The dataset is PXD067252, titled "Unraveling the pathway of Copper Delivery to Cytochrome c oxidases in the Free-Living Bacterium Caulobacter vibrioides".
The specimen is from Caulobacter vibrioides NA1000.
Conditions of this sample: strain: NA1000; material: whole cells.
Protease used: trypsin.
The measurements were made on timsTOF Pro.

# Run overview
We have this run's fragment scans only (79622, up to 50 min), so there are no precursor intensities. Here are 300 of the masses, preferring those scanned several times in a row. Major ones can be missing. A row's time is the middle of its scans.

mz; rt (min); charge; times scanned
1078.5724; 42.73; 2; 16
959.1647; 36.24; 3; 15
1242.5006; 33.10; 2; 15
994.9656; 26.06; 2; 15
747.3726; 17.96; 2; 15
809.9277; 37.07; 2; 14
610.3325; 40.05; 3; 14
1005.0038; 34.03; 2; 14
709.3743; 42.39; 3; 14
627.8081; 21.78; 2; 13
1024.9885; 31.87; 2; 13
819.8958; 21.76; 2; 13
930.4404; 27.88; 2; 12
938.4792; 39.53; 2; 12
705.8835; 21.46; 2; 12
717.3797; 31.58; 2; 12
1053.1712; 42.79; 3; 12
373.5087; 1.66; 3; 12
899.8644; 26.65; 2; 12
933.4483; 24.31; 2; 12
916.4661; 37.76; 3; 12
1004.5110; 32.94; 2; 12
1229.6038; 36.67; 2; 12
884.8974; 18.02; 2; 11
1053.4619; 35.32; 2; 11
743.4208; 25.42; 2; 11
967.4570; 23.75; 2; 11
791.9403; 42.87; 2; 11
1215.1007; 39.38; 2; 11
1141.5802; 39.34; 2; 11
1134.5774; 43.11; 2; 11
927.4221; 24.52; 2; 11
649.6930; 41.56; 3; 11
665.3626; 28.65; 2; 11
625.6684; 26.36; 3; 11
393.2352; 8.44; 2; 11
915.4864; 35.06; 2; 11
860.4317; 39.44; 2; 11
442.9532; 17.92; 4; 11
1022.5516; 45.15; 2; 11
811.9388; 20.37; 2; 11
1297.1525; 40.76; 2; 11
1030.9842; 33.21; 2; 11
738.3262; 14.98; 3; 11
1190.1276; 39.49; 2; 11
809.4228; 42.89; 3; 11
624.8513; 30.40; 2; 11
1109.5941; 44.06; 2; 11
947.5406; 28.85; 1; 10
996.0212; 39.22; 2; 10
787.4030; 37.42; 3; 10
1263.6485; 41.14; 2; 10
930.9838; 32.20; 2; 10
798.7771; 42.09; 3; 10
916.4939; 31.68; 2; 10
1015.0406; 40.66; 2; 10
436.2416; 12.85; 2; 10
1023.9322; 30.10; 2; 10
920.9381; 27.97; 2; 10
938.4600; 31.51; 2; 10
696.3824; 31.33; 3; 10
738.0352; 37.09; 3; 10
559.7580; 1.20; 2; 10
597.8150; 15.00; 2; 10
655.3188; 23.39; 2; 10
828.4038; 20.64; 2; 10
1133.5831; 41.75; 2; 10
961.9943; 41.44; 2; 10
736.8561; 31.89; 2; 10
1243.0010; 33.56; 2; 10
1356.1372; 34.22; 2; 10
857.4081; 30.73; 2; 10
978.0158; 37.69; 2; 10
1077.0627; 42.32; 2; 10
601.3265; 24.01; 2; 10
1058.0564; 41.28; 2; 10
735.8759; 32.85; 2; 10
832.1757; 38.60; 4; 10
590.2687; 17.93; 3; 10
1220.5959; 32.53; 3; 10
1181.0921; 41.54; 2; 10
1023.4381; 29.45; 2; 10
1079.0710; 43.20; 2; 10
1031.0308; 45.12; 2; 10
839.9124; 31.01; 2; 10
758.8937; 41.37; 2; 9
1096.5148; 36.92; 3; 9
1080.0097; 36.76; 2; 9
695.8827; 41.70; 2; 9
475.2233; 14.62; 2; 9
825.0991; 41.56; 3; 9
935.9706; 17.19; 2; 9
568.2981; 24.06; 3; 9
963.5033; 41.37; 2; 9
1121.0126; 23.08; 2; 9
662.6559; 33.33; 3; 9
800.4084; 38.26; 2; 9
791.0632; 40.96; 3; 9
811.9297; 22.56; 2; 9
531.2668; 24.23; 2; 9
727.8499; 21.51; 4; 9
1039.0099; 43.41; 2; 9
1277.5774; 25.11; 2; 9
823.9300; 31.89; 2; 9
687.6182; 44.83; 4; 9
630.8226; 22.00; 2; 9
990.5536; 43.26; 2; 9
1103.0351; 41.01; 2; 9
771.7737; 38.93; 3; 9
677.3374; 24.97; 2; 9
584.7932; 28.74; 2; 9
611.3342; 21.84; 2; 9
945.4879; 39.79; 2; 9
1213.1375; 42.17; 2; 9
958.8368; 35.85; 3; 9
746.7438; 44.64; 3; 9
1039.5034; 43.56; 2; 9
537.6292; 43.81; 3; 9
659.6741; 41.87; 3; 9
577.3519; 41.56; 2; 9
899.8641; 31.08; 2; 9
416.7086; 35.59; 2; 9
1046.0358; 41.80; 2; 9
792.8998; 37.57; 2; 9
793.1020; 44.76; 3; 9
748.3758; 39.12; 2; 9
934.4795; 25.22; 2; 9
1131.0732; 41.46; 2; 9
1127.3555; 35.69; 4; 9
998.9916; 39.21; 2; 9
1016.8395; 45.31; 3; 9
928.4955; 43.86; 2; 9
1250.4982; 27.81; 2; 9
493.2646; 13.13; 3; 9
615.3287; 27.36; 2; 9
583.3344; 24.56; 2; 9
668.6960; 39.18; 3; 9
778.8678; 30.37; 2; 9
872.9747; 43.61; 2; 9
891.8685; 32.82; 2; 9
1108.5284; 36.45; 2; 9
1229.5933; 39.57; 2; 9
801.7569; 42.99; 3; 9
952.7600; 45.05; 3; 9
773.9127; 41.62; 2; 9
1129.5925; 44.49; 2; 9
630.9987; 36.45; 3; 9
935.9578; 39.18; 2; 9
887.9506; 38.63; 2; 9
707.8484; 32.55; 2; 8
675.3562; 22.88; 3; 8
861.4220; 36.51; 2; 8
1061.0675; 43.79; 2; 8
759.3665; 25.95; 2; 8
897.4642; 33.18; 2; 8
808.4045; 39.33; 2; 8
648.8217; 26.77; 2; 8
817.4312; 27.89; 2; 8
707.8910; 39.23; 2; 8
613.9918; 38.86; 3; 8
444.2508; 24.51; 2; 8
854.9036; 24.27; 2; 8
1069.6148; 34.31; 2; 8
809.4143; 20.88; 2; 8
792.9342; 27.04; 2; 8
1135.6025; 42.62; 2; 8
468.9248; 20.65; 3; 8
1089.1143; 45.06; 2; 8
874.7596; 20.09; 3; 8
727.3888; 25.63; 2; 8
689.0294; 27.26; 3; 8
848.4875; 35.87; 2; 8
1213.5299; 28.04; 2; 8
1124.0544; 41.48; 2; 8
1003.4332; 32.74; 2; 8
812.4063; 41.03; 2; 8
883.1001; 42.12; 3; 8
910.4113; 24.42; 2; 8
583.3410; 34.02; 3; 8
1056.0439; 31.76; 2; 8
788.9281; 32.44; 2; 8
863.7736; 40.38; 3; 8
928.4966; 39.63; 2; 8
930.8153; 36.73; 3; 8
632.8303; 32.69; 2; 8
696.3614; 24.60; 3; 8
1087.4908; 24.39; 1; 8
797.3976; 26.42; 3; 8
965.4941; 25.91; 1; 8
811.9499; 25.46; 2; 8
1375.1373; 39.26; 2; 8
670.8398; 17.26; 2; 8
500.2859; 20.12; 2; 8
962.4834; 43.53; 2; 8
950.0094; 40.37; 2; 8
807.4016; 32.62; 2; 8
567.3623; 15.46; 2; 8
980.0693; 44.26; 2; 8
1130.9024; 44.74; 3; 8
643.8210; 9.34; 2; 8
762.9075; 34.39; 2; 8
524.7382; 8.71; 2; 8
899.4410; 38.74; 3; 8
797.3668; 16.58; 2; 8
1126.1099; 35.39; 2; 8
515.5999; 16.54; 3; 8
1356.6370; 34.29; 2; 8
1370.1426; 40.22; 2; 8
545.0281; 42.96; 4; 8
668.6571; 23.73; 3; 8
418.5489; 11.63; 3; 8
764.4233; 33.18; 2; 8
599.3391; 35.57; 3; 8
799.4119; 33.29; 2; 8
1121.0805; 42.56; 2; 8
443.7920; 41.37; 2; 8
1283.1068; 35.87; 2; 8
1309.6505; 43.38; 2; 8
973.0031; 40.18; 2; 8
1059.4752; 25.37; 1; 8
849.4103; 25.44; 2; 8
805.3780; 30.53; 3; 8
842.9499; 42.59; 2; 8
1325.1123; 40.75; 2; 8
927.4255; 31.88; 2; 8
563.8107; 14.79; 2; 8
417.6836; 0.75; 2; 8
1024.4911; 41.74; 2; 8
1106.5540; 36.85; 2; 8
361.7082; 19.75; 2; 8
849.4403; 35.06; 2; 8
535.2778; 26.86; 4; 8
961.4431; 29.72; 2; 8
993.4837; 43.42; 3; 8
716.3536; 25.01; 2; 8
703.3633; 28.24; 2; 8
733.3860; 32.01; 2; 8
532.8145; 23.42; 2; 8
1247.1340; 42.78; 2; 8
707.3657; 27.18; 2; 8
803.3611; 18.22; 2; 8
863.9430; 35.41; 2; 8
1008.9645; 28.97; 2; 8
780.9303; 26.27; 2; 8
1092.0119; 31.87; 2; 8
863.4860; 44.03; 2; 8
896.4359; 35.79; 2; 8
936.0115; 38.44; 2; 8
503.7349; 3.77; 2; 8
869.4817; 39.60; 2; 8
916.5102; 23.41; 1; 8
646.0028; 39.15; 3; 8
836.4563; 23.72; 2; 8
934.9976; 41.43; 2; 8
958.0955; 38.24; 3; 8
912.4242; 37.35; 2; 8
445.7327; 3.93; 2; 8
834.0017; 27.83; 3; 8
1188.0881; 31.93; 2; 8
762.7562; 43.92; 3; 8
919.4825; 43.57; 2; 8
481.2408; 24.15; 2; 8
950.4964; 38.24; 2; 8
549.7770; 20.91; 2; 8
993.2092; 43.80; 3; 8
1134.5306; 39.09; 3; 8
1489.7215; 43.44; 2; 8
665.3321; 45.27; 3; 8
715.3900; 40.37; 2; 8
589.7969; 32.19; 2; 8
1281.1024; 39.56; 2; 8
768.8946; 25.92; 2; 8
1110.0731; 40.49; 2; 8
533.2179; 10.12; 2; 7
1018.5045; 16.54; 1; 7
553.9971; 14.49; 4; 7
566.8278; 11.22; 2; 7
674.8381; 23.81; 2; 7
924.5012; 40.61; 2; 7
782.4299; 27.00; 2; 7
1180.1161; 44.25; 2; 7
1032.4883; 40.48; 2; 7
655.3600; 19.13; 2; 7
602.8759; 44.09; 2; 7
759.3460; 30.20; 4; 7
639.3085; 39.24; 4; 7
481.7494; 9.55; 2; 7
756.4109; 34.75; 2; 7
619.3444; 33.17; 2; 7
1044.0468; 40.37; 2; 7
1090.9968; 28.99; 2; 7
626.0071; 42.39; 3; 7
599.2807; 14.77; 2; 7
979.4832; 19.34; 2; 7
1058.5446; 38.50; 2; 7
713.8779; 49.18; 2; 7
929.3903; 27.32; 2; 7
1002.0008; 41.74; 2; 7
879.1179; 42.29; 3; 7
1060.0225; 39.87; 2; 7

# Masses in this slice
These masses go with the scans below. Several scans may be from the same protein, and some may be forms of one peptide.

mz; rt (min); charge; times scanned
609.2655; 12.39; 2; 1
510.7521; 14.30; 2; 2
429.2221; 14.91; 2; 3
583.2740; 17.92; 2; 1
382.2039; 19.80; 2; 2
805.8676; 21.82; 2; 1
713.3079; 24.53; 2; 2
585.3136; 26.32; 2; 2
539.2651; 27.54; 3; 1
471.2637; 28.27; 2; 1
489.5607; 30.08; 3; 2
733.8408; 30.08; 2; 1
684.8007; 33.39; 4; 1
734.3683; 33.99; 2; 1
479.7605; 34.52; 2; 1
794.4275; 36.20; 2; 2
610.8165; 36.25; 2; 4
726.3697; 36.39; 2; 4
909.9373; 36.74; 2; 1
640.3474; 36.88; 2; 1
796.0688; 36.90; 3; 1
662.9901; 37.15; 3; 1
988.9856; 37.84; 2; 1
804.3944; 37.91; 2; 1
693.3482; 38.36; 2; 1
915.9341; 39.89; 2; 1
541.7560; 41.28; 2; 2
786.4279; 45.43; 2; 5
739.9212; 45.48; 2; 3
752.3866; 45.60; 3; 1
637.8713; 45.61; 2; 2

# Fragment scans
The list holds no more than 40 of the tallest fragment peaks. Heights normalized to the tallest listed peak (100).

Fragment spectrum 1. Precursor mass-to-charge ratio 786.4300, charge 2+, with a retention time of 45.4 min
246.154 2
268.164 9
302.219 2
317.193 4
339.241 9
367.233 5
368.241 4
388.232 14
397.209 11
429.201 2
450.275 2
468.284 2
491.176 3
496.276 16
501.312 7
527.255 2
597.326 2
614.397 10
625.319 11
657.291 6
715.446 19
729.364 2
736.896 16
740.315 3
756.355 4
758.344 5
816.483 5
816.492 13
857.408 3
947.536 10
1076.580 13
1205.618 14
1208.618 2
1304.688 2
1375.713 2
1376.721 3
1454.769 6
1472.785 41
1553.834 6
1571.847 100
Peak annotations:
m/z 246.154: y2
m/z 317.193: y3
m/z 388.232: y4
m/z 501.312: y5
m/z 614.397: y6
m/z 715.446: y7
m/z 816.492: y8
m/z 947.536: y9
m/z 1076.580: y10
m/z 1205.618: y11
m/z 1304.688: y12
m/z 1375.713: y13
m/z 1472.785: y14
m/z 736.896: y14++
m/z 268.164: b3
m/z 367.233: b4
m/z 496.276: b5
m/z 625.319: b6
m/z 756.355: b7
m/z 857.408: b8
m/z 1454.769: y14-H2O
m/z 339.241: a4
m/z 468.284: a5
m/z 597.326: a6
m/z 1571.847: prec
m/z 397.209: int. PAVE
m/z 429.201: int. AVEE
m/z 657.291: int. PAVEEM
m/z 1376.721: y13 isotope
Candidate sequences:
* VPAVEEMTTLLAAAR: very strong

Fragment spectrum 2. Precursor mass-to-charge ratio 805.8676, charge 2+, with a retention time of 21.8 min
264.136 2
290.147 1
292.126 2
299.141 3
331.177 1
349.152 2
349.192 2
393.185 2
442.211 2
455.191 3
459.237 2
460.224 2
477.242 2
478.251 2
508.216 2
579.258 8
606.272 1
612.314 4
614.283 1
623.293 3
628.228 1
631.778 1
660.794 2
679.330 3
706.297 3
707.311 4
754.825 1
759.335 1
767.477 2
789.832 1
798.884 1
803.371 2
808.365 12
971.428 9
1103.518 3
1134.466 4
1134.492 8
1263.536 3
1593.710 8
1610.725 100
Peak annotations:
m/z 393.185: y3
m/z 508.216: y4
m/z 579.258: y5
m/z 707.311: y6
m/z 808.365: y7
m/z 971.428: y8
m/z 1134.492: y9
m/z 631.778: y10++
m/z 349.192: b3
m/z 477.242: b4
m/z 803.371: b6
m/z 1103.518: b9
m/z 331.177: b3-H2O
m/z 459.237: b4-H2O
m/z 460.224: b4-NH3
m/z 623.293: b5-NH3
m/z 1610.725: prec
m/z 455.191: int. YQY
Candidate sequences:
* GKYQYYTQADMSR: very strong

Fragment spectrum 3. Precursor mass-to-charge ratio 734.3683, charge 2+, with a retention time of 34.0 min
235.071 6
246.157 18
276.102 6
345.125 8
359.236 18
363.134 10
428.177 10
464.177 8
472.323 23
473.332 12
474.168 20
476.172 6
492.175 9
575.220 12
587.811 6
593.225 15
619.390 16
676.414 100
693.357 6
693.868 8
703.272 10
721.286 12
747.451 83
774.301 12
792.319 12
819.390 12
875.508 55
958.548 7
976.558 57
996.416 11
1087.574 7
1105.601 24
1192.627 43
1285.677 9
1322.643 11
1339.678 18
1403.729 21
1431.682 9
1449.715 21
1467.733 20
Peak annotations:
m/z 246.157: y2
m/z 359.236: y3
m/z 472.323: y4
m/z 619.390: y5
m/z 676.414: y6
m/z 747.451: y7
m/z 875.508: y8
m/z 976.558: y9
m/z 1105.601: y10
m/z 1192.627: y11
m/z 1339.678: y12
m/z 276.102: b3
m/z 363.134: b4
m/z 492.175: b5
m/z 593.225: b6
m/z 721.286: b7
m/z 792.319: b8
m/z 996.416: b10
m/z 958.548: y9-H2O
m/z 1087.574: y10-H2O
m/z 587.811: y11-H2O++
m/z 1322.643: y12-NH3
m/z 345.125: b4-H2O
m/z 428.177: b5-CH4SO
m/z 474.168: b5-H2O
m/z 575.220: b6-H2O
m/z 703.272: b7-H2O
m/z 774.301: b8-H2O
m/z 1467.733: prec
Candidate sequences:
* GAM(ox)SETQAGFLIAR: very strong

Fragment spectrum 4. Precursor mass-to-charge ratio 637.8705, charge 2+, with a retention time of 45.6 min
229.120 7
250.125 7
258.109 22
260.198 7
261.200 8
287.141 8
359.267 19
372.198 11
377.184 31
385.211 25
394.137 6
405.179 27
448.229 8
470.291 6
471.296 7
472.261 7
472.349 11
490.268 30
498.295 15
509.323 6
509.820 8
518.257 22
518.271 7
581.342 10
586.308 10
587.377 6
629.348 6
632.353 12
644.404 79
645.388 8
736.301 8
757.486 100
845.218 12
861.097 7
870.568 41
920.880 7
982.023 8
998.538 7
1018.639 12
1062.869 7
Peak annotations:
m/z 260.198: y2
m/z 359.267: y3
m/z 472.349: y4
m/z 587.377: y5
m/z 644.404: y6
m/z 757.486: y7
m/z 870.568: y8
m/z 509.323: y9++
m/z 258.109: b3
m/z 405.179: b4
m/z 377.184: a4
m/z 229.120: int. DI
m/z 385.211: int. GDIV
Candidate sequences:
* AGEFILGDIVLK: very strong

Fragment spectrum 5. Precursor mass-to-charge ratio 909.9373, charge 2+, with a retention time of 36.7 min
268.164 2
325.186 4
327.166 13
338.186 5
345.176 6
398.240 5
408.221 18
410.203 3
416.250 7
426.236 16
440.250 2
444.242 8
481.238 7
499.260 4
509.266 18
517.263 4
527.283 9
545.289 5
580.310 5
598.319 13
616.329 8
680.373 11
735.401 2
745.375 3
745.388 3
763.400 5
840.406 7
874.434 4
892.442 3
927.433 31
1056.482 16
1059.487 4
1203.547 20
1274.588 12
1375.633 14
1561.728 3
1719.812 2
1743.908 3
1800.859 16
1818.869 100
Peak annotations:
m/z 338.186: y2
m/z 680.373: y6
m/z 840.406: y7
m/z 927.433: y8
m/z 1056.482: y9
m/z 1203.547: y10
m/z 1274.588: y11
m/z 1375.633: y12
m/z 1561.728: y14
m/z 1719.812: y16
m/z 345.176: b4
m/z 444.242: b5
m/z 545.289: b6
m/z 616.329: b7
m/z 763.400: b8
m/z 892.442: b9
m/z 327.166: b4-H2O
m/z 426.236: b5-H2O
m/z 527.283: b6-H2O
m/z 598.319: b7-H2O
m/z 745.388: b8-H2O
m/z 874.434: b9-H2O
m/z 416.250: a5
m/z 735.401: a8
m/z 1818.869: prec
Candidate sequences:
* VGTSVTAFESC(cam)GLTAYR: very strong

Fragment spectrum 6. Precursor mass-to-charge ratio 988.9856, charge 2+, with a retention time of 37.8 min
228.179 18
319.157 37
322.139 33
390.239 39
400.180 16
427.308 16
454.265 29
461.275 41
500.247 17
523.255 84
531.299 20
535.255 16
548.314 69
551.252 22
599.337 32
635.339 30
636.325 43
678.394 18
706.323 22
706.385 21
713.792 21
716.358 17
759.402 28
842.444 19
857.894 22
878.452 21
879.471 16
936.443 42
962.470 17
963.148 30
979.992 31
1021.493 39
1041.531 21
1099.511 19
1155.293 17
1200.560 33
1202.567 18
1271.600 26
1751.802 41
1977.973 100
Peak annotations:
m/z 319.157: y3
m/z 523.255: y5
m/z 636.325: y6
m/z 936.443: y10
m/z 1099.511: y11
m/z 1200.560: y12
m/z 1271.600: y13
m/z 390.239: b3
m/z 461.275: b4
m/z 548.314: b5
m/z 635.339: b6
m/z 706.385: b7
m/z 878.452: b9
m/z 1041.531: b10
m/z 706.323: y15-H2O++
m/z 759.402: b8-H2O
m/z 979.992: prec-H2O++
m/z 322.139: int. YAS
Candidate sequences:
* LIYASSAATYGDGALGFDGK: very strong

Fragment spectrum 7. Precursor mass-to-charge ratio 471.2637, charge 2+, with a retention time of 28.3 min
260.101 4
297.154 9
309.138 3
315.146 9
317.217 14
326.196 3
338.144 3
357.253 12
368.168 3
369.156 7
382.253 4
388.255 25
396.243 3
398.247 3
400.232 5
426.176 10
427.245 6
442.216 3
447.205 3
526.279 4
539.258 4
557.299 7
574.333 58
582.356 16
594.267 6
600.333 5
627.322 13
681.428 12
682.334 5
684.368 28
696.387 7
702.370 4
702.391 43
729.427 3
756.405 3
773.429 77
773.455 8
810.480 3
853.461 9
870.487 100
Peak annotations:
m/z 317.217: y3
m/z 388.255: y4
m/z 574.333: y5
m/z 702.391: y6
m/z 773.429: y7
m/z 870.487: y8
m/z 682.334: b7
m/z 557.299: y5-NH3
m/z 756.405: y7-NH3
m/z 853.461: y8-NH3
m/z 297.154: int. PAQ
m/z 315.146: int. QW
Candidate sequences:
* APAQWAGLK: very strong

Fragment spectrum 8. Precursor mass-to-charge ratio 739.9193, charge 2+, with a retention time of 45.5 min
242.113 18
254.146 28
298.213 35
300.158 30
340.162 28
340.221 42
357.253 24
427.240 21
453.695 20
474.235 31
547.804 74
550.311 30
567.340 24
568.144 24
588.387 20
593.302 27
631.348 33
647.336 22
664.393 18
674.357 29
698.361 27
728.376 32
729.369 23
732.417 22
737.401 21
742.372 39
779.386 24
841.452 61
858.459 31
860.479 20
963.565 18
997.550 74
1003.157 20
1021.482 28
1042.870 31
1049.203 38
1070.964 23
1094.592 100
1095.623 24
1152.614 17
Peak annotations:
m/z 728.376: y6
m/z 841.452: y7
m/z 997.550: y9
m/z 1094.592: y10
m/z 547.804: y10++
m/z 298.213: b3
m/z 242.113: int. SPG
Candidate sequences:
* LIASPGVLGYVFSR: strong

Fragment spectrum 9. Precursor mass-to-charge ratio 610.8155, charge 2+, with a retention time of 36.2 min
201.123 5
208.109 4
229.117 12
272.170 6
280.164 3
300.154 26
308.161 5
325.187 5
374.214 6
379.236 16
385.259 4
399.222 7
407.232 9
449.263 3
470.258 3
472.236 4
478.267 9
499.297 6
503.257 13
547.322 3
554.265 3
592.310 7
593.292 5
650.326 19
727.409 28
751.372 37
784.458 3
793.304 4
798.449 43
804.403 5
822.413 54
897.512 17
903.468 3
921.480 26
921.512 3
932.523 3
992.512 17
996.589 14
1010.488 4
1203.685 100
Peak annotations:
m/z 374.214: y4
m/z 503.257: y5
m/z 650.326: y6
m/z 751.372: y7
m/z 822.413: y8
m/z 921.480: y9
m/z 992.512: y10
m/z 229.117: b2
m/z 300.154: b3
m/z 399.222: b4
m/z 470.258: b5
m/z 804.403: y8-H2O
m/z 903.468: y9-H2O
m/z 201.123: a2
Candidate sequences:
* DLAVATFEAAGR: very strong

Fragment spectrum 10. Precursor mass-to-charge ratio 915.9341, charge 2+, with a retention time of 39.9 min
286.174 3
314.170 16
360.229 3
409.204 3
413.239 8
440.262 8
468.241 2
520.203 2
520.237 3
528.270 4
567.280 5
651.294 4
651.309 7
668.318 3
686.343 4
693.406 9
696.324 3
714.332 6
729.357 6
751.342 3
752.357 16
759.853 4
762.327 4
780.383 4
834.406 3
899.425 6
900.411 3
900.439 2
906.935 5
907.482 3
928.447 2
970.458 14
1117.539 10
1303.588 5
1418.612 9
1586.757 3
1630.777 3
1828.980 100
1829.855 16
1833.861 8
Peak annotations:
m/z 409.204: y3
m/z 651.309: y5
m/z 752.357: y6
m/z 899.425: y7
m/z 970.458: y8
m/z 1117.539: y9
m/z 1303.588: y11
m/z 1418.612: y12
m/z 1630.777: y14
m/z 314.170: b3
m/z 413.239: b4
m/z 528.270: b5
m/z 714.332: b7
m/z 520.237: y4-NH3
m/z 567.280: b6-H2O
m/z 696.324: b7-H2O
m/z 286.174: a3
m/z 906.935: prec-H2O++
Candidate sequences:
* EAIVDGEFAFTNQDFK: very strong

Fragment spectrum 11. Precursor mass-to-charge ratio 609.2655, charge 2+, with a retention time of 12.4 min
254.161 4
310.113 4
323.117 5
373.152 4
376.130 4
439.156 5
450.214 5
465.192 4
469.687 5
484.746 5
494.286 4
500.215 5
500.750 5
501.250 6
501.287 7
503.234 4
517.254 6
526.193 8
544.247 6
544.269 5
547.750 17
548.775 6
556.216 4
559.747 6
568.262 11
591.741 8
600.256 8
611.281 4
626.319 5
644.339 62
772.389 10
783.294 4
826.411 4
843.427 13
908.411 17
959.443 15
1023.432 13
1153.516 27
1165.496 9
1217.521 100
Peak annotations:
m/z 908.411: y7
m/z 1023.432: y8
m/z 310.113: b3
m/z 439.156: b4
m/z 526.193: b5
m/z 783.294: b7
m/z 959.443: y8-CH4SO
m/z 600.256: prec-H2O++
m/z 1217.521: prec
Candidate sequences:
* GHDESQEM(ox)LR: strong

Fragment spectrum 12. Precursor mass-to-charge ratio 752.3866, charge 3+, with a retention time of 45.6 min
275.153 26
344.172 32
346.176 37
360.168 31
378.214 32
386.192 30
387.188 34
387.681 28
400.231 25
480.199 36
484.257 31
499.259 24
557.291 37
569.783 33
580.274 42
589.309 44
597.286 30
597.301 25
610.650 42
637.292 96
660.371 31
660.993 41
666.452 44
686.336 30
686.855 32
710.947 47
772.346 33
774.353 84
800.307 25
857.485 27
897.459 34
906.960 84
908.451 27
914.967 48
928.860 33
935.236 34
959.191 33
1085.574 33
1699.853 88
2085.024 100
Peak annotations:
m/z 580.274: y4
m/z 637.292: y5
m/z 774.353: y6
m/z 387.681: y6++
m/z 1085.574: y9
m/z 1699.853: y15
m/z 2085.024: y18
m/z 387.188: int. ETVG
Candidate sequences:
* AVAWQETVGLDVLVHGEFER: strong

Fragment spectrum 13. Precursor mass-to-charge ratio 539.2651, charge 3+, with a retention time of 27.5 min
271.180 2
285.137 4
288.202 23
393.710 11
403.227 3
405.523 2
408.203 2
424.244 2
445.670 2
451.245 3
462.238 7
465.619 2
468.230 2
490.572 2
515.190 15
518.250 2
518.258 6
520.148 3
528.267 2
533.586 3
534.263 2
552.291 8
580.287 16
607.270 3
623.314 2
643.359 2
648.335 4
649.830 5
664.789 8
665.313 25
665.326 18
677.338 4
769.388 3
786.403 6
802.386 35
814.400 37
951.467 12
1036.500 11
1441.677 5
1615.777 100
Peak annotations:
m/z 288.202: y2
m/z 403.227: y3
m/z 518.258: y4
m/z 665.326: y5
m/z 802.386: y6
m/z 1036.500: y8
m/z 451.245: b3
m/z 580.287: b4
m/z 677.338: b5
m/z 814.400: b6
m/z 951.467: b7
m/z 607.270: b9++
m/z 664.789: b10++
m/z 1441.677: b11
m/z 271.180: y2-NH3
m/z 552.291: a4
m/z 786.403: a6
m/z 533.586: prec-NH3+++
m/z 1615.777: prec
m/z 285.137: int. HF
m/z 515.190: int. HFDD
Candidate sequences:
* FFREPHHFDDLR: very strong

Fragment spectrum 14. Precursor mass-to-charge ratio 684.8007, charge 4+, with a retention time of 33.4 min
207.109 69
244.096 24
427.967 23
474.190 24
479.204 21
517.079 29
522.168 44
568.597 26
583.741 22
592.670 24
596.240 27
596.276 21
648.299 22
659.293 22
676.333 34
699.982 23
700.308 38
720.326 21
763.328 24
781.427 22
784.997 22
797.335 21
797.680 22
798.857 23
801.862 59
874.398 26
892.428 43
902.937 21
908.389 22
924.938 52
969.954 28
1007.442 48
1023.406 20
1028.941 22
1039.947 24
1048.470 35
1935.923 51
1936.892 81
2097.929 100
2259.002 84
Peak annotations:
m/z 676.333: y5
m/z 892.428: y7
m/z 1007.442: y8
m/z 801.862: y14++
m/z 924.938: y16++
m/z 1935.923: y17
m/z 1048.470: y18++
m/z 2259.002: y19
m/z 874.398: y7-H2O
m/z 1039.947: y18-NH3++
m/z 207.109: a2
m/z 474.190: int. ESQE
Candidate sequences:
* SFNEYC(cam)SFVASDKGHDESQEMLR: strong

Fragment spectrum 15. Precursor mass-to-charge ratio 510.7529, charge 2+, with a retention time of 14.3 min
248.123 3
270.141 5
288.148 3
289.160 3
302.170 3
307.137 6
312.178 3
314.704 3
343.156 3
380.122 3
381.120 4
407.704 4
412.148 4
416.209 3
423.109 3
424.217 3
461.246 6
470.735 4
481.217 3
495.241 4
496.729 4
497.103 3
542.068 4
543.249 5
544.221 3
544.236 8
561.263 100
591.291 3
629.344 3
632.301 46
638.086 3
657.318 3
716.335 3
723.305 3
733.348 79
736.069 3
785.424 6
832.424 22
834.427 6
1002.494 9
Peak annotations:
m/z 561.263: y5
m/z 632.301: y6
m/z 733.348: y7
m/z 832.424: y8
m/z 543.249: y5-H2O
m/z 544.236: y5-NH3
m/z 716.335: y7-NH3
m/z 407.704: y8-H2O++
m/z 270.141: b3-H2O
m/z 302.170: int. TVT
Candidate sequences:
* STVTAPSSDR: strong

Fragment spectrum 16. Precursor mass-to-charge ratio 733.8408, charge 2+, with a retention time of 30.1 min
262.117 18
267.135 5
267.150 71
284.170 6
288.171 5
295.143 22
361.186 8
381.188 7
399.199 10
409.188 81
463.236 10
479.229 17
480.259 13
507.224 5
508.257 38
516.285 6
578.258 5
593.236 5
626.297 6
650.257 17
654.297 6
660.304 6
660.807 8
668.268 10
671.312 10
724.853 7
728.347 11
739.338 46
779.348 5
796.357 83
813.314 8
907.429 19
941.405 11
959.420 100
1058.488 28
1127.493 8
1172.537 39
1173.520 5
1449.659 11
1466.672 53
Peak annotations:
m/z 284.170: y2
m/z 399.199: y3
m/z 739.338: y6
m/z 796.357: y7
m/z 959.420: y8
m/z 1058.488: y9
m/z 1172.537: y10
m/z 660.304: y11++
m/z 295.143: b2
m/z 409.188: b3
m/z 508.257: b4
m/z 671.312: b5
m/z 728.347: b6
m/z 941.405: y8-H2O
m/z 578.258: y10-NH3++
m/z 654.297: b5-NH3
m/z 267.150: a2
m/z 381.188: a3
m/z 480.259: a4
m/z 1466.672: prec
m/z 262.117: int. FN
m/z 361.186: int. FNV
m/z 660.807: y11++ isotope
Candidate sequences:
* FFNVYGPNEDHK: very strong

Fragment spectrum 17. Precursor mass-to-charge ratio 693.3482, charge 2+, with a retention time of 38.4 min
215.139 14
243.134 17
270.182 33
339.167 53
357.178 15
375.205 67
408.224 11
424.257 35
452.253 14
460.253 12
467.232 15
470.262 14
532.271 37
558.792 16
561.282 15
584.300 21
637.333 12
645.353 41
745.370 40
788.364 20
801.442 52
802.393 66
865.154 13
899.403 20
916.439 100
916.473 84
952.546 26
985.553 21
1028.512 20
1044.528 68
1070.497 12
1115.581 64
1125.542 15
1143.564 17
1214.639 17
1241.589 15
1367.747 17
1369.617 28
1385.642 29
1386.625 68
Peak annotations:
m/z 375.205: y3
m/z 561.282: y4
m/z 745.370: y6
m/z 802.393: y7
m/z 916.439: y8
m/z 1143.564: y10
m/z 243.134: b2
m/z 357.178: b3
m/z 470.262: b4
m/z 584.300: b5
m/z 899.403: y8-NH3
m/z 339.167: b3-H2O
m/z 452.253: b4-H2O
m/z 215.139: a2
Candidate sequences:
* ELNLNGPSWPMK: very strong

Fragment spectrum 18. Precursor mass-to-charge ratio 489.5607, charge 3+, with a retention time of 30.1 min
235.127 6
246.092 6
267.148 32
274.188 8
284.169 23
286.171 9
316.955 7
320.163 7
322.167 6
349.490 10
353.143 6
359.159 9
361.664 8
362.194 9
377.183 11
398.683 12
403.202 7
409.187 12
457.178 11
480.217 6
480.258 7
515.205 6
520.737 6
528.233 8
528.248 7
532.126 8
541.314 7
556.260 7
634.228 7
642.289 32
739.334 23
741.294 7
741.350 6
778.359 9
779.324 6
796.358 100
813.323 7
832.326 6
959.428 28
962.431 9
The same neutral mass as scan 16, in a different charge state and at about the same time. Shared peaks include scan 16's b3, y2, y6, y7 and y8.
Peak annotations:
m/z 284.169: y2
m/z 528.248: y4
m/z 642.289: y5
m/z 739.334: y6
m/z 796.358: y7
m/z 398.683: y7++
m/z 959.428: y8
m/z 480.217: y8++
m/z 409.187: b3
m/z 361.664: y6-NH3++
m/z 778.359: y7-H2O
m/z 779.324: y7-NH3
m/z 520.737: y9-H2O++
m/z 267.148: a2
m/z 320.163: int. VYG
m/z 377.183: int. NVY
Candidate sequences:
* FFNVYGPNEDHK: very strong

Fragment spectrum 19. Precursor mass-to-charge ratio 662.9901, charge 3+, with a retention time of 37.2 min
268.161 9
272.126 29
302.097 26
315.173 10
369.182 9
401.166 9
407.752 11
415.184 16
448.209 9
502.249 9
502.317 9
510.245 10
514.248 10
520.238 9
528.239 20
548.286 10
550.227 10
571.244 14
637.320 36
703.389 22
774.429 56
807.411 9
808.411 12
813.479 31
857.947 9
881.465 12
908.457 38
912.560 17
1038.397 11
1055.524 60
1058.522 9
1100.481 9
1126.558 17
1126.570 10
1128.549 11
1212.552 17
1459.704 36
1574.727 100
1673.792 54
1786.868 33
Against scan 10, the neutral mass is about 156.09 Da heavier. Shifted by that mass: scan 10's y5 to 807.411 (y6 here), y6 to 908.457 (y7 here), y7 to 1055.524 (y8 here), y8 to 1126.558 (y9 here), y11 to 1459.704 (y12 here).
Peak annotations:
m/z 807.411: y6
m/z 908.457: y7
m/z 1055.524: y8
m/z 1126.558: y9
m/z 637.320: y10++
m/z 1459.704: y12
m/z 1574.727: y13
m/z 1673.792: y14
m/z 1786.868: y15
m/z 548.286: y4-NH3
m/z 272.126: int. VDG
m/z 302.097: int. DGE
m/z 401.166: int. VDGE
Candidate sequences:
* EAIVDGEFAFTNQDFKR: very strong

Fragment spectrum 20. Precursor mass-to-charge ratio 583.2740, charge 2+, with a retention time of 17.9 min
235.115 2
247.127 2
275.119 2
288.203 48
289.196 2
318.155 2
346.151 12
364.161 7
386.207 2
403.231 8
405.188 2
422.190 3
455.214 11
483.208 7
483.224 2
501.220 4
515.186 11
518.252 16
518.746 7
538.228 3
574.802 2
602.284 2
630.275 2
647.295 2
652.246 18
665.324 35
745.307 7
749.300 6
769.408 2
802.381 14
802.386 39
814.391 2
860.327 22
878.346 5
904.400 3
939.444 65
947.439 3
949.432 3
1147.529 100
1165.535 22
Compared with scan 13, the neutral mass is about 450.24 Da lighter. The peaks in common include scan 13's y2, y3, y4, y5 and y6. Shifted by that mass: that scan's b6 to 364.161 (b3 here), b7 to 501.220 (b4 here).
Peak annotations:
m/z 288.203: y2
m/z 403.231: y3
m/z 518.252: y4
m/z 665.324: y5
m/z 802.386: y6
m/z 939.444: y7
m/z 518.746: y8++
m/z 364.161: b3
m/z 501.220: b4
m/z 878.346: b7
m/z 386.207: y3-NH3
m/z 346.151: b3-H2O
m/z 483.208: b4-H2O
m/z 630.275: b5-H2O
m/z 745.307: b6-H2O
m/z 860.327: b7-H2O
m/z 1165.535: prec
m/z 422.190: int. HHF
m/z 515.186: int. HFDD
m/z 749.300: int. PHHFDD
Candidate sequences:
* EPHHFDDLR: very strong

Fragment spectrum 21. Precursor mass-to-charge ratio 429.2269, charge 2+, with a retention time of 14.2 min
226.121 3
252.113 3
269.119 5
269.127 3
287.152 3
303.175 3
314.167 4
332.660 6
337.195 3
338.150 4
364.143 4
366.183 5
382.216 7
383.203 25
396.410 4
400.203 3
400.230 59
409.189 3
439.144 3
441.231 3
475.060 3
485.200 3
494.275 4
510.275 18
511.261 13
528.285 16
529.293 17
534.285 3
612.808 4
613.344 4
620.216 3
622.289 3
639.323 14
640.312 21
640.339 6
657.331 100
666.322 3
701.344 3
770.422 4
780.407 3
Peak annotations:
m/z 303.175: y2
m/z 400.230: y3
m/z 528.285: y4
m/z 657.331: y5
m/z 770.422: y6
m/z 383.203: y3-NH3
m/z 510.275: y4-H2O
m/z 511.261: y4-NH3
m/z 639.323: y5-H2O
m/z 640.312: y5-NH3
m/z 666.322: b6-NH3
Candidate sequences:
* SLEQPQR: very strong

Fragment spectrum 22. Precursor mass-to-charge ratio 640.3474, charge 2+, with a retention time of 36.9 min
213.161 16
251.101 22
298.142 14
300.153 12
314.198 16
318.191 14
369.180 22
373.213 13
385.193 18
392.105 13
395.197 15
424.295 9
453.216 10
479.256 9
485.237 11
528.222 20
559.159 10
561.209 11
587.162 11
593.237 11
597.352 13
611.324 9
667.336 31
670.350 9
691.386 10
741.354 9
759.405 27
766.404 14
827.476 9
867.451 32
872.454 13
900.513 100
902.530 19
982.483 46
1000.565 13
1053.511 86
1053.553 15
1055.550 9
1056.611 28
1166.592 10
Peak annotations:
m/z 667.336: y5
m/z 766.404: y6
m/z 867.451: y7
m/z 982.483: y8
m/z 1053.511: y9
m/z 1166.592: y10
m/z 300.153: int. LAN(deam)
Candidate sequences:
* LLAN(deam)TVIESYR: very strong

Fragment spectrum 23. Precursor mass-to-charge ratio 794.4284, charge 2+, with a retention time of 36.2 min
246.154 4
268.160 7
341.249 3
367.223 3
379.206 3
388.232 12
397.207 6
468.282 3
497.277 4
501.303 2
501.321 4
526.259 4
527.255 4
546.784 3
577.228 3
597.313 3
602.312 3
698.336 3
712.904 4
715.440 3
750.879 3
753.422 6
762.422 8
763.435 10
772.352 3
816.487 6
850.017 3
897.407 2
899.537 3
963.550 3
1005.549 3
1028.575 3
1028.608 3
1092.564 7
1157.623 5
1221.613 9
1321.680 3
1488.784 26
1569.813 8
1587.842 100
Against scan 1, the neutral mass is about 16.00 Da heavier. Shared peaks include scan 1's b3, y2, y4, y5, y7 and y8. Moved by the same mass: that scan's b7 to 772.352, y10 to 1092.564, y11 to 1221.613, y14 to 1488.784.
Peak annotations:
m/z 246.154: y2
m/z 388.232: y4
m/z 501.321: y5
m/z 715.440: y7
m/z 816.487: y8
m/z 1092.564: y10
m/z 546.784: y10++
m/z 1221.613: y11
m/z 1488.784: y14
m/z 268.160: b3
m/z 772.352: b7
m/z 602.312: y11-H2O++
m/z 762.422: prec-CH4SO++
m/z 397.207: int. PAVE
Candidate sequences:
* VPAVEEM(ox)TTLLAAAR: very strong

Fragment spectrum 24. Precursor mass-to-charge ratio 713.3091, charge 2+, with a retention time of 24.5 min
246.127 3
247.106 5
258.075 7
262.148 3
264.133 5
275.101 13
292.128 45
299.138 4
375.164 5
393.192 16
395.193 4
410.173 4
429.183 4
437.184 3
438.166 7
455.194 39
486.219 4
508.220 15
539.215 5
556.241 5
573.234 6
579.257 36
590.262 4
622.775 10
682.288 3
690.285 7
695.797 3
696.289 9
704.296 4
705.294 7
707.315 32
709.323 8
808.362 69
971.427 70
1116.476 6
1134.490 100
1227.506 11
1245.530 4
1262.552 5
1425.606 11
Compared with scan 2, the neutral mass is about 185.12 Da lighter. The peaks in common include scan 2's y3, y4, y5, y6, y7, y8 and y9. Moved by the same mass: that scan's b4 to 292.128 (b2 here).
Peak annotations:
m/z 262.148: y2
m/z 393.192: y3
m/z 508.220: y4
m/z 579.257: y5
m/z 707.315: y6
m/z 808.362: y7
m/z 971.427: y8
m/z 486.219: y8++
m/z 1134.490: y9
m/z 1262.552: y10
m/z 292.128: b2
m/z 455.194: b3
m/z 690.285: y6-NH3
m/z 1116.476: y9-H2O
m/z 1245.530: y10-NH3
m/z 622.775: y10-H2O++
m/z 275.101: b2-NH3
m/z 437.184: b3-H2O
m/z 438.166: b3-NH3
m/z 264.133: a2
m/z 1425.606: prec
m/z 556.241: int. QYYT
Candidate sequences:
* YQYYTQADMSR: very strong

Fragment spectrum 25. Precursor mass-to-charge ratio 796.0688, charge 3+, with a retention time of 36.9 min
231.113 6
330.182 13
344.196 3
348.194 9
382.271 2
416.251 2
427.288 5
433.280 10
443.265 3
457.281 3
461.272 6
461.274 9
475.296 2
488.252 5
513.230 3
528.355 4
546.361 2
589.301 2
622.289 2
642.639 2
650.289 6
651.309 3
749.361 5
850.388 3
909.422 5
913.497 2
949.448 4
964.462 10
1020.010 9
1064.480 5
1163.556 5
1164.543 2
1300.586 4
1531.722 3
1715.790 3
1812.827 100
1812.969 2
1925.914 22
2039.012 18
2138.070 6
Peak annotations:
m/z 488.252: y5
m/z 589.301: y6
m/z 850.388: y8
m/z 949.448: y9
m/z 1064.480: y10
m/z 1163.556: y11
m/z 1300.586: y12
m/z 1715.790: y16
m/z 1812.827: y17
m/z 1925.914: y18
m/z 2039.012: y19
m/z 1020.010: y19++
m/z 2138.070: y20
m/z 348.194: b3
m/z 461.274: b4
m/z 231.113: b2-H2O
m/z 330.182: b3-H2O
m/z 443.265: b4-H2O
m/z 433.280: a4
m/z 513.230: int. PGQTE
m/z 650.289: int. PGQTEH
Candidate sequences:
* FTVLLPGQTEHVDVTC(cam)TGGQAR: very strong

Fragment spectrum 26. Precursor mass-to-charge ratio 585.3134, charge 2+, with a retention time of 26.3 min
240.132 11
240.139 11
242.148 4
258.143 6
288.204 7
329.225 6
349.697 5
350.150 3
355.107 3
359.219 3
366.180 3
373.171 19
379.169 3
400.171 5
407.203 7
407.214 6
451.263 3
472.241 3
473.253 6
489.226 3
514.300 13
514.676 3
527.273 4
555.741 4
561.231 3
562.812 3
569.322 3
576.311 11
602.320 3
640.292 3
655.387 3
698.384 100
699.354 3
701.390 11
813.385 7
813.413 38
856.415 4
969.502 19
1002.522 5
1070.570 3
Peak annotations:
m/z 288.204: y2
m/z 514.300: y4
m/z 698.384: y6
m/z 349.697: y6++
m/z 813.413: y7
m/z 407.214: y7++
m/z 969.502: y9
m/z 258.143: b3
m/z 472.241: b5
m/z 240.132: b3-H2O
m/z 576.311: prec-H2O++
m/z 373.171: int. TGVD
Candidate sequences:
* VTGVDPSPELR: very strong

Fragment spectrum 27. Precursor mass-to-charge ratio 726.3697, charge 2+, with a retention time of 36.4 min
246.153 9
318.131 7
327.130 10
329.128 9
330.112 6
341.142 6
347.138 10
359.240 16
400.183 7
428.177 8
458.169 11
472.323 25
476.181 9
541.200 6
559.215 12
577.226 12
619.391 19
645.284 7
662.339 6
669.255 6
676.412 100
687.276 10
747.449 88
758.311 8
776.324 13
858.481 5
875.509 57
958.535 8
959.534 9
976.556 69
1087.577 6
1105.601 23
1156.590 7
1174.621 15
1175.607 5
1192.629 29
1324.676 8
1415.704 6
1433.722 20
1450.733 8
Compared with scan 3, this peptide measures about 16.00 Da lighter. The peaks in common include scan 3's y4, y5, y6, y7, y8, y9, y10 and y11. Moved by the same mass: scan 3's b4 to 347.138, b5 to 476.181, b6 to 577.226, b8 to 776.324.
Peak annotations:
m/z 246.153: y2
m/z 359.240: y3
m/z 472.323: y4
m/z 619.391: y5
m/z 676.412: y6
m/z 747.449: y7
m/z 875.509: y8
m/z 976.556: y9
m/z 1105.601: y10
m/z 1192.629: y11
m/z 662.339: y12++
m/z 347.138: b4
m/z 476.181: b5
m/z 577.226: b6
m/z 776.324: b8
m/z 858.481: y8-NH3
m/z 959.534: y9-NH3
m/z 1174.621: y11-H2O
m/z 1175.607: y11-NH3
m/z 329.128: b4-H2O
m/z 458.169: b5-H2O
m/z 559.215: b6-H2O
m/z 687.276: b7-H2O
m/z 758.311: b8-H2O
m/z 318.131: int. SET
Candidate sequences:
* GAMSETQAGFLIAR: very strong

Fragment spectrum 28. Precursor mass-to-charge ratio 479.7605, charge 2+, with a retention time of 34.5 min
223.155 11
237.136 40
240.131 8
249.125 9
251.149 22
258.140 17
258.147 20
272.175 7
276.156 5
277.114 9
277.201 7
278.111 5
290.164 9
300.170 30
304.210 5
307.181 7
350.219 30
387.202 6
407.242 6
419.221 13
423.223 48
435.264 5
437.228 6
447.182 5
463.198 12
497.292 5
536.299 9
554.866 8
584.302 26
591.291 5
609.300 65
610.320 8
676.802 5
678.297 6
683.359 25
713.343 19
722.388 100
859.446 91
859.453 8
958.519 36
Peak annotations:
m/z 276.156: y2
m/z 423.223: y3
m/z 609.300: y4
m/z 722.388: y5
m/z 859.446: y6
m/z 237.136: b2
m/z 350.219: b3
m/z 536.299: b4
m/z 683.359: b5
m/z 258.147: y2-H2O
m/z 591.291: y4-H2O
m/z 958.519: prec
m/z 223.155: int. HL-CO
m/z 251.149: int. HL
m/z 272.175: int. LW-CO
m/z 300.170: int. LW
m/z 437.228: int. HLW
m/z 463.198: int. WFE
m/z 584.302: int. HLWF
Candidate sequences:
* VHLWFEK: very strong

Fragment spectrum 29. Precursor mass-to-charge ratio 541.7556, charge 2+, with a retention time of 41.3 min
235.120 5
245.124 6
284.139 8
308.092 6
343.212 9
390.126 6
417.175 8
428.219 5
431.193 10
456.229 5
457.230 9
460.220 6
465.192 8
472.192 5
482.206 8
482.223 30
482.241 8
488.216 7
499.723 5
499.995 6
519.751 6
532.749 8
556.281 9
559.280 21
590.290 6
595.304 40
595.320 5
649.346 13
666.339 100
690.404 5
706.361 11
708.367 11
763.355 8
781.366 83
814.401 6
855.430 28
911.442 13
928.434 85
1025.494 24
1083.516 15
Peak annotations:
m/z 482.223: y3
m/z 595.304: y4
m/z 666.339: y5
m/z 781.366: y6
m/z 928.434: y7
m/z 1025.494: y8
m/z 417.175: b4
m/z 488.216: b5
m/z 465.192: y3-NH3
m/z 763.355: y6-H2O
m/z 284.139: b3-H2O
m/z 460.220: a5
m/z 532.749: prec-H2O++
m/z 431.193: int. PFDA
Candidate sequences:
* GPFDAIFC(cam)R: very strong

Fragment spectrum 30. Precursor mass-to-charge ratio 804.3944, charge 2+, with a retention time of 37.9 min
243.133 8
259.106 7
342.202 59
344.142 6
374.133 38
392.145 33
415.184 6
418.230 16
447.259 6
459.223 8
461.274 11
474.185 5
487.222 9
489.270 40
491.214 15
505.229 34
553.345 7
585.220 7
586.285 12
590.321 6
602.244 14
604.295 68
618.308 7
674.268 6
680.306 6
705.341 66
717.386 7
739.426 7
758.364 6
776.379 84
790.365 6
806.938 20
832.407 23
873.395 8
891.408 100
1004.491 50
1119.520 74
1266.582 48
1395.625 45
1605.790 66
Peak annotations:
m/z 418.230: y4
m/z 705.341: y7
m/z 776.379: y8
m/z 891.408: y9
m/z 1266.582: y12
m/z 1395.625: y13
m/z 342.202: b3
m/z 489.270: b4
m/z 604.295: b5
m/z 717.386: b6
m/z 832.407: b7
m/z 1004.491: b9
m/z 1119.520: b10
m/z 758.364: y8-H2O
m/z 873.395: y9-H2O
m/z 586.285: b5-H2O
m/z 461.274: a4
m/z 243.133: int. IE
m/z 344.142: int. DLD
m/z 374.133: int. EFD-H2O
m/z 392.145: int. EFD
m/z 415.184: int. DLDA
m/z 491.214: int. FDLD
m/z 505.229: int. IEFD
Candidate sequences:
* VIEFDLDATDAEAAK: very strong

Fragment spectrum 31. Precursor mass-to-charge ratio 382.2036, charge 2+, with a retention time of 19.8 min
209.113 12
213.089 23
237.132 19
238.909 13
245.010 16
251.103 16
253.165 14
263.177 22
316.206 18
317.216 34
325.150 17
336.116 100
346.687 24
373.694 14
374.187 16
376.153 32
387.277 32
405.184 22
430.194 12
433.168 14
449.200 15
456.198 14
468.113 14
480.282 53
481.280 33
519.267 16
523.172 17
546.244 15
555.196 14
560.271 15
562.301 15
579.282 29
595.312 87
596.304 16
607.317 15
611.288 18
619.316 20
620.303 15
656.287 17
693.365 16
Peak annotations:
m/z 317.216: y3
m/z 480.282: y4
m/z 595.312: y5
m/z 346.687: y6++
m/z 373.694: prec-NH3++
m/z 336.116: int. DYG
m/z 376.153: int. PDY
m/z 433.168: int. PDYG
m/z 449.200: int. DYGI
Candidate sequences:
* APDYGIK: moderate

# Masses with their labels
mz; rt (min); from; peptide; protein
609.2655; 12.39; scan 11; GHDESQEM(ox)LR; Chemotaxis protein methyltransferase (A0A0H3C6W0)
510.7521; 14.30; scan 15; STVTAPSSDR; Chemotaxis protein methyltransferase (A0A0H3C6W0)
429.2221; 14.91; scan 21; SLEQPQR; Uncharacterized protein (A0A0H3CDW3)
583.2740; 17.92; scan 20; EPHHFDDLR; Chemotaxis protein methyltransferase (A0A0H3C6W0)
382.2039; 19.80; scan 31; APDYGIK (uncertain); Nucleotidyltransferase family protein (A0A0H3CBB4), if the peptide is right
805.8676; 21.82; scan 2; GKYQYYTQADMSR; hldD
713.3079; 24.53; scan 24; YQYYTQADMSR; hldD
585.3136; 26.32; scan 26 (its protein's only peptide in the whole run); VTGVDPSPELR; S-adenosylmethionine-dependent methyltransferase (A0A0H3CFD5) (rests on one peptide)
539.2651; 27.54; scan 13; FFREPHHFDDLR; Chemotaxis protein methyltransferase (A0A0H3C6W0)
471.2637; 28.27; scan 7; APAQWAGLK; hldD
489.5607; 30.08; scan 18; FFNVYGPNEDHK; hldD
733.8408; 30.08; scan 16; FFNVYGPNEDHK; hldD
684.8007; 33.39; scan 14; SFNEYC(cam)SFVASDKGHDESQEMLR; Chemotaxis protein methyltransferase (A0A0H3C6W0)
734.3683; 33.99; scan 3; GAM(ox)SETQAGFLIAR; tolQ
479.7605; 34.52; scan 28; VHLWFEK; Nucleotidyltransferase family protein (A0A0H3CBB4)
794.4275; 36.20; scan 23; VPAVEEM(ox)TTLLAAAR; metE
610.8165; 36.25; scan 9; DLAVATFEAAGR; hldD
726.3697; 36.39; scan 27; GAMSETQAGFLIAR; tolQ
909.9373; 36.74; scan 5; VGTSVTAFESC(cam)GLTAYR; Chemotaxis protein methyltransferase (A0A0H3C6W0)
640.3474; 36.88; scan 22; LLAN(deam)TVIESYR; purS
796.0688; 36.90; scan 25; FTVLLPGQTEHVDVTC(cam)TGGQAR; Uncharacterized protein (A0A0H3CDW3)
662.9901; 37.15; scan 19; EAIVDGEFAFTNQDFKR; Chemotaxis protein methyltransferase (A0A0H3C6W0)
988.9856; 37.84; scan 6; LIYASSAATYGDGALGFDGK; hldD
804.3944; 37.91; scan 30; VIEFDLDATDAEAAK; purS
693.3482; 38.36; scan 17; ELNLNGPSWPMK; Chemotaxis protein methyltransferase (A0A0H3C6W0)
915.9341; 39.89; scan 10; EAIVDGEFAFTNQDFK; Chemotaxis protein methyltransferase (A0A0H3C6W0)
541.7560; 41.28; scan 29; GPFDAIFC(cam)R; Chemotaxis protein methyltransferase (A0A0H3C6W0)
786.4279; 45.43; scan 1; VPAVEEMTTLLAAAR; metE
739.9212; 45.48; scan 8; LIASPGVLGYVFSR; Uncharacterized protein (A0A0H3CDW3)
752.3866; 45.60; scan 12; AVAWQETVGLDVLVHGEFER; metE
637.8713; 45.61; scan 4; AGEFILGDIVLK; Uncharacterized protein (A0A0H3CDW3)

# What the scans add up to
- Scans 1, 12 and 23: 2 peptides of 5-methyltetrahydropteroyltriglutamate--homocysteine methyltransferase (metE, Q9AAW1). These scans cover residues 492-511 and 722-736 of its 777 residues.
- Scans 2, 6, 7, 9, 16, 18 and 24: 6 peptides of ADP-L-glycero-D-manno-heptose-6-epimerase (hldD, A0A0H3C831). These scans cover residues 115-134, 169-189, 263-274 and 289-301 of its 333 residues.
- Scans 4, 8, 21 and 25: 4 peptides of Uncharacterized protein (CCNA_03082, A0A0H3CDW3). These scans cover residues 100-121, 163-181 and 191-204 of its 250 residues.
- Scans 5, 10, 11, 13, 14, 15, 17, 19, 20 and 29: 10 peptides of Chemotaxis protein methyltransferase (CCNA_00444, A0A0H3C6W0). These scans cover residues 2-11, 13-29, 65-87, 96-107, 217-237 and 273-289 of its 293 residues.
- Scans 22 and 30: 2 peptides of Phosphoribosylformylglycinamidine synthase subunit PurS (purS, A0A0H3CCH0). These scans cover residues 41-55 and 65-75 of its 79 residues.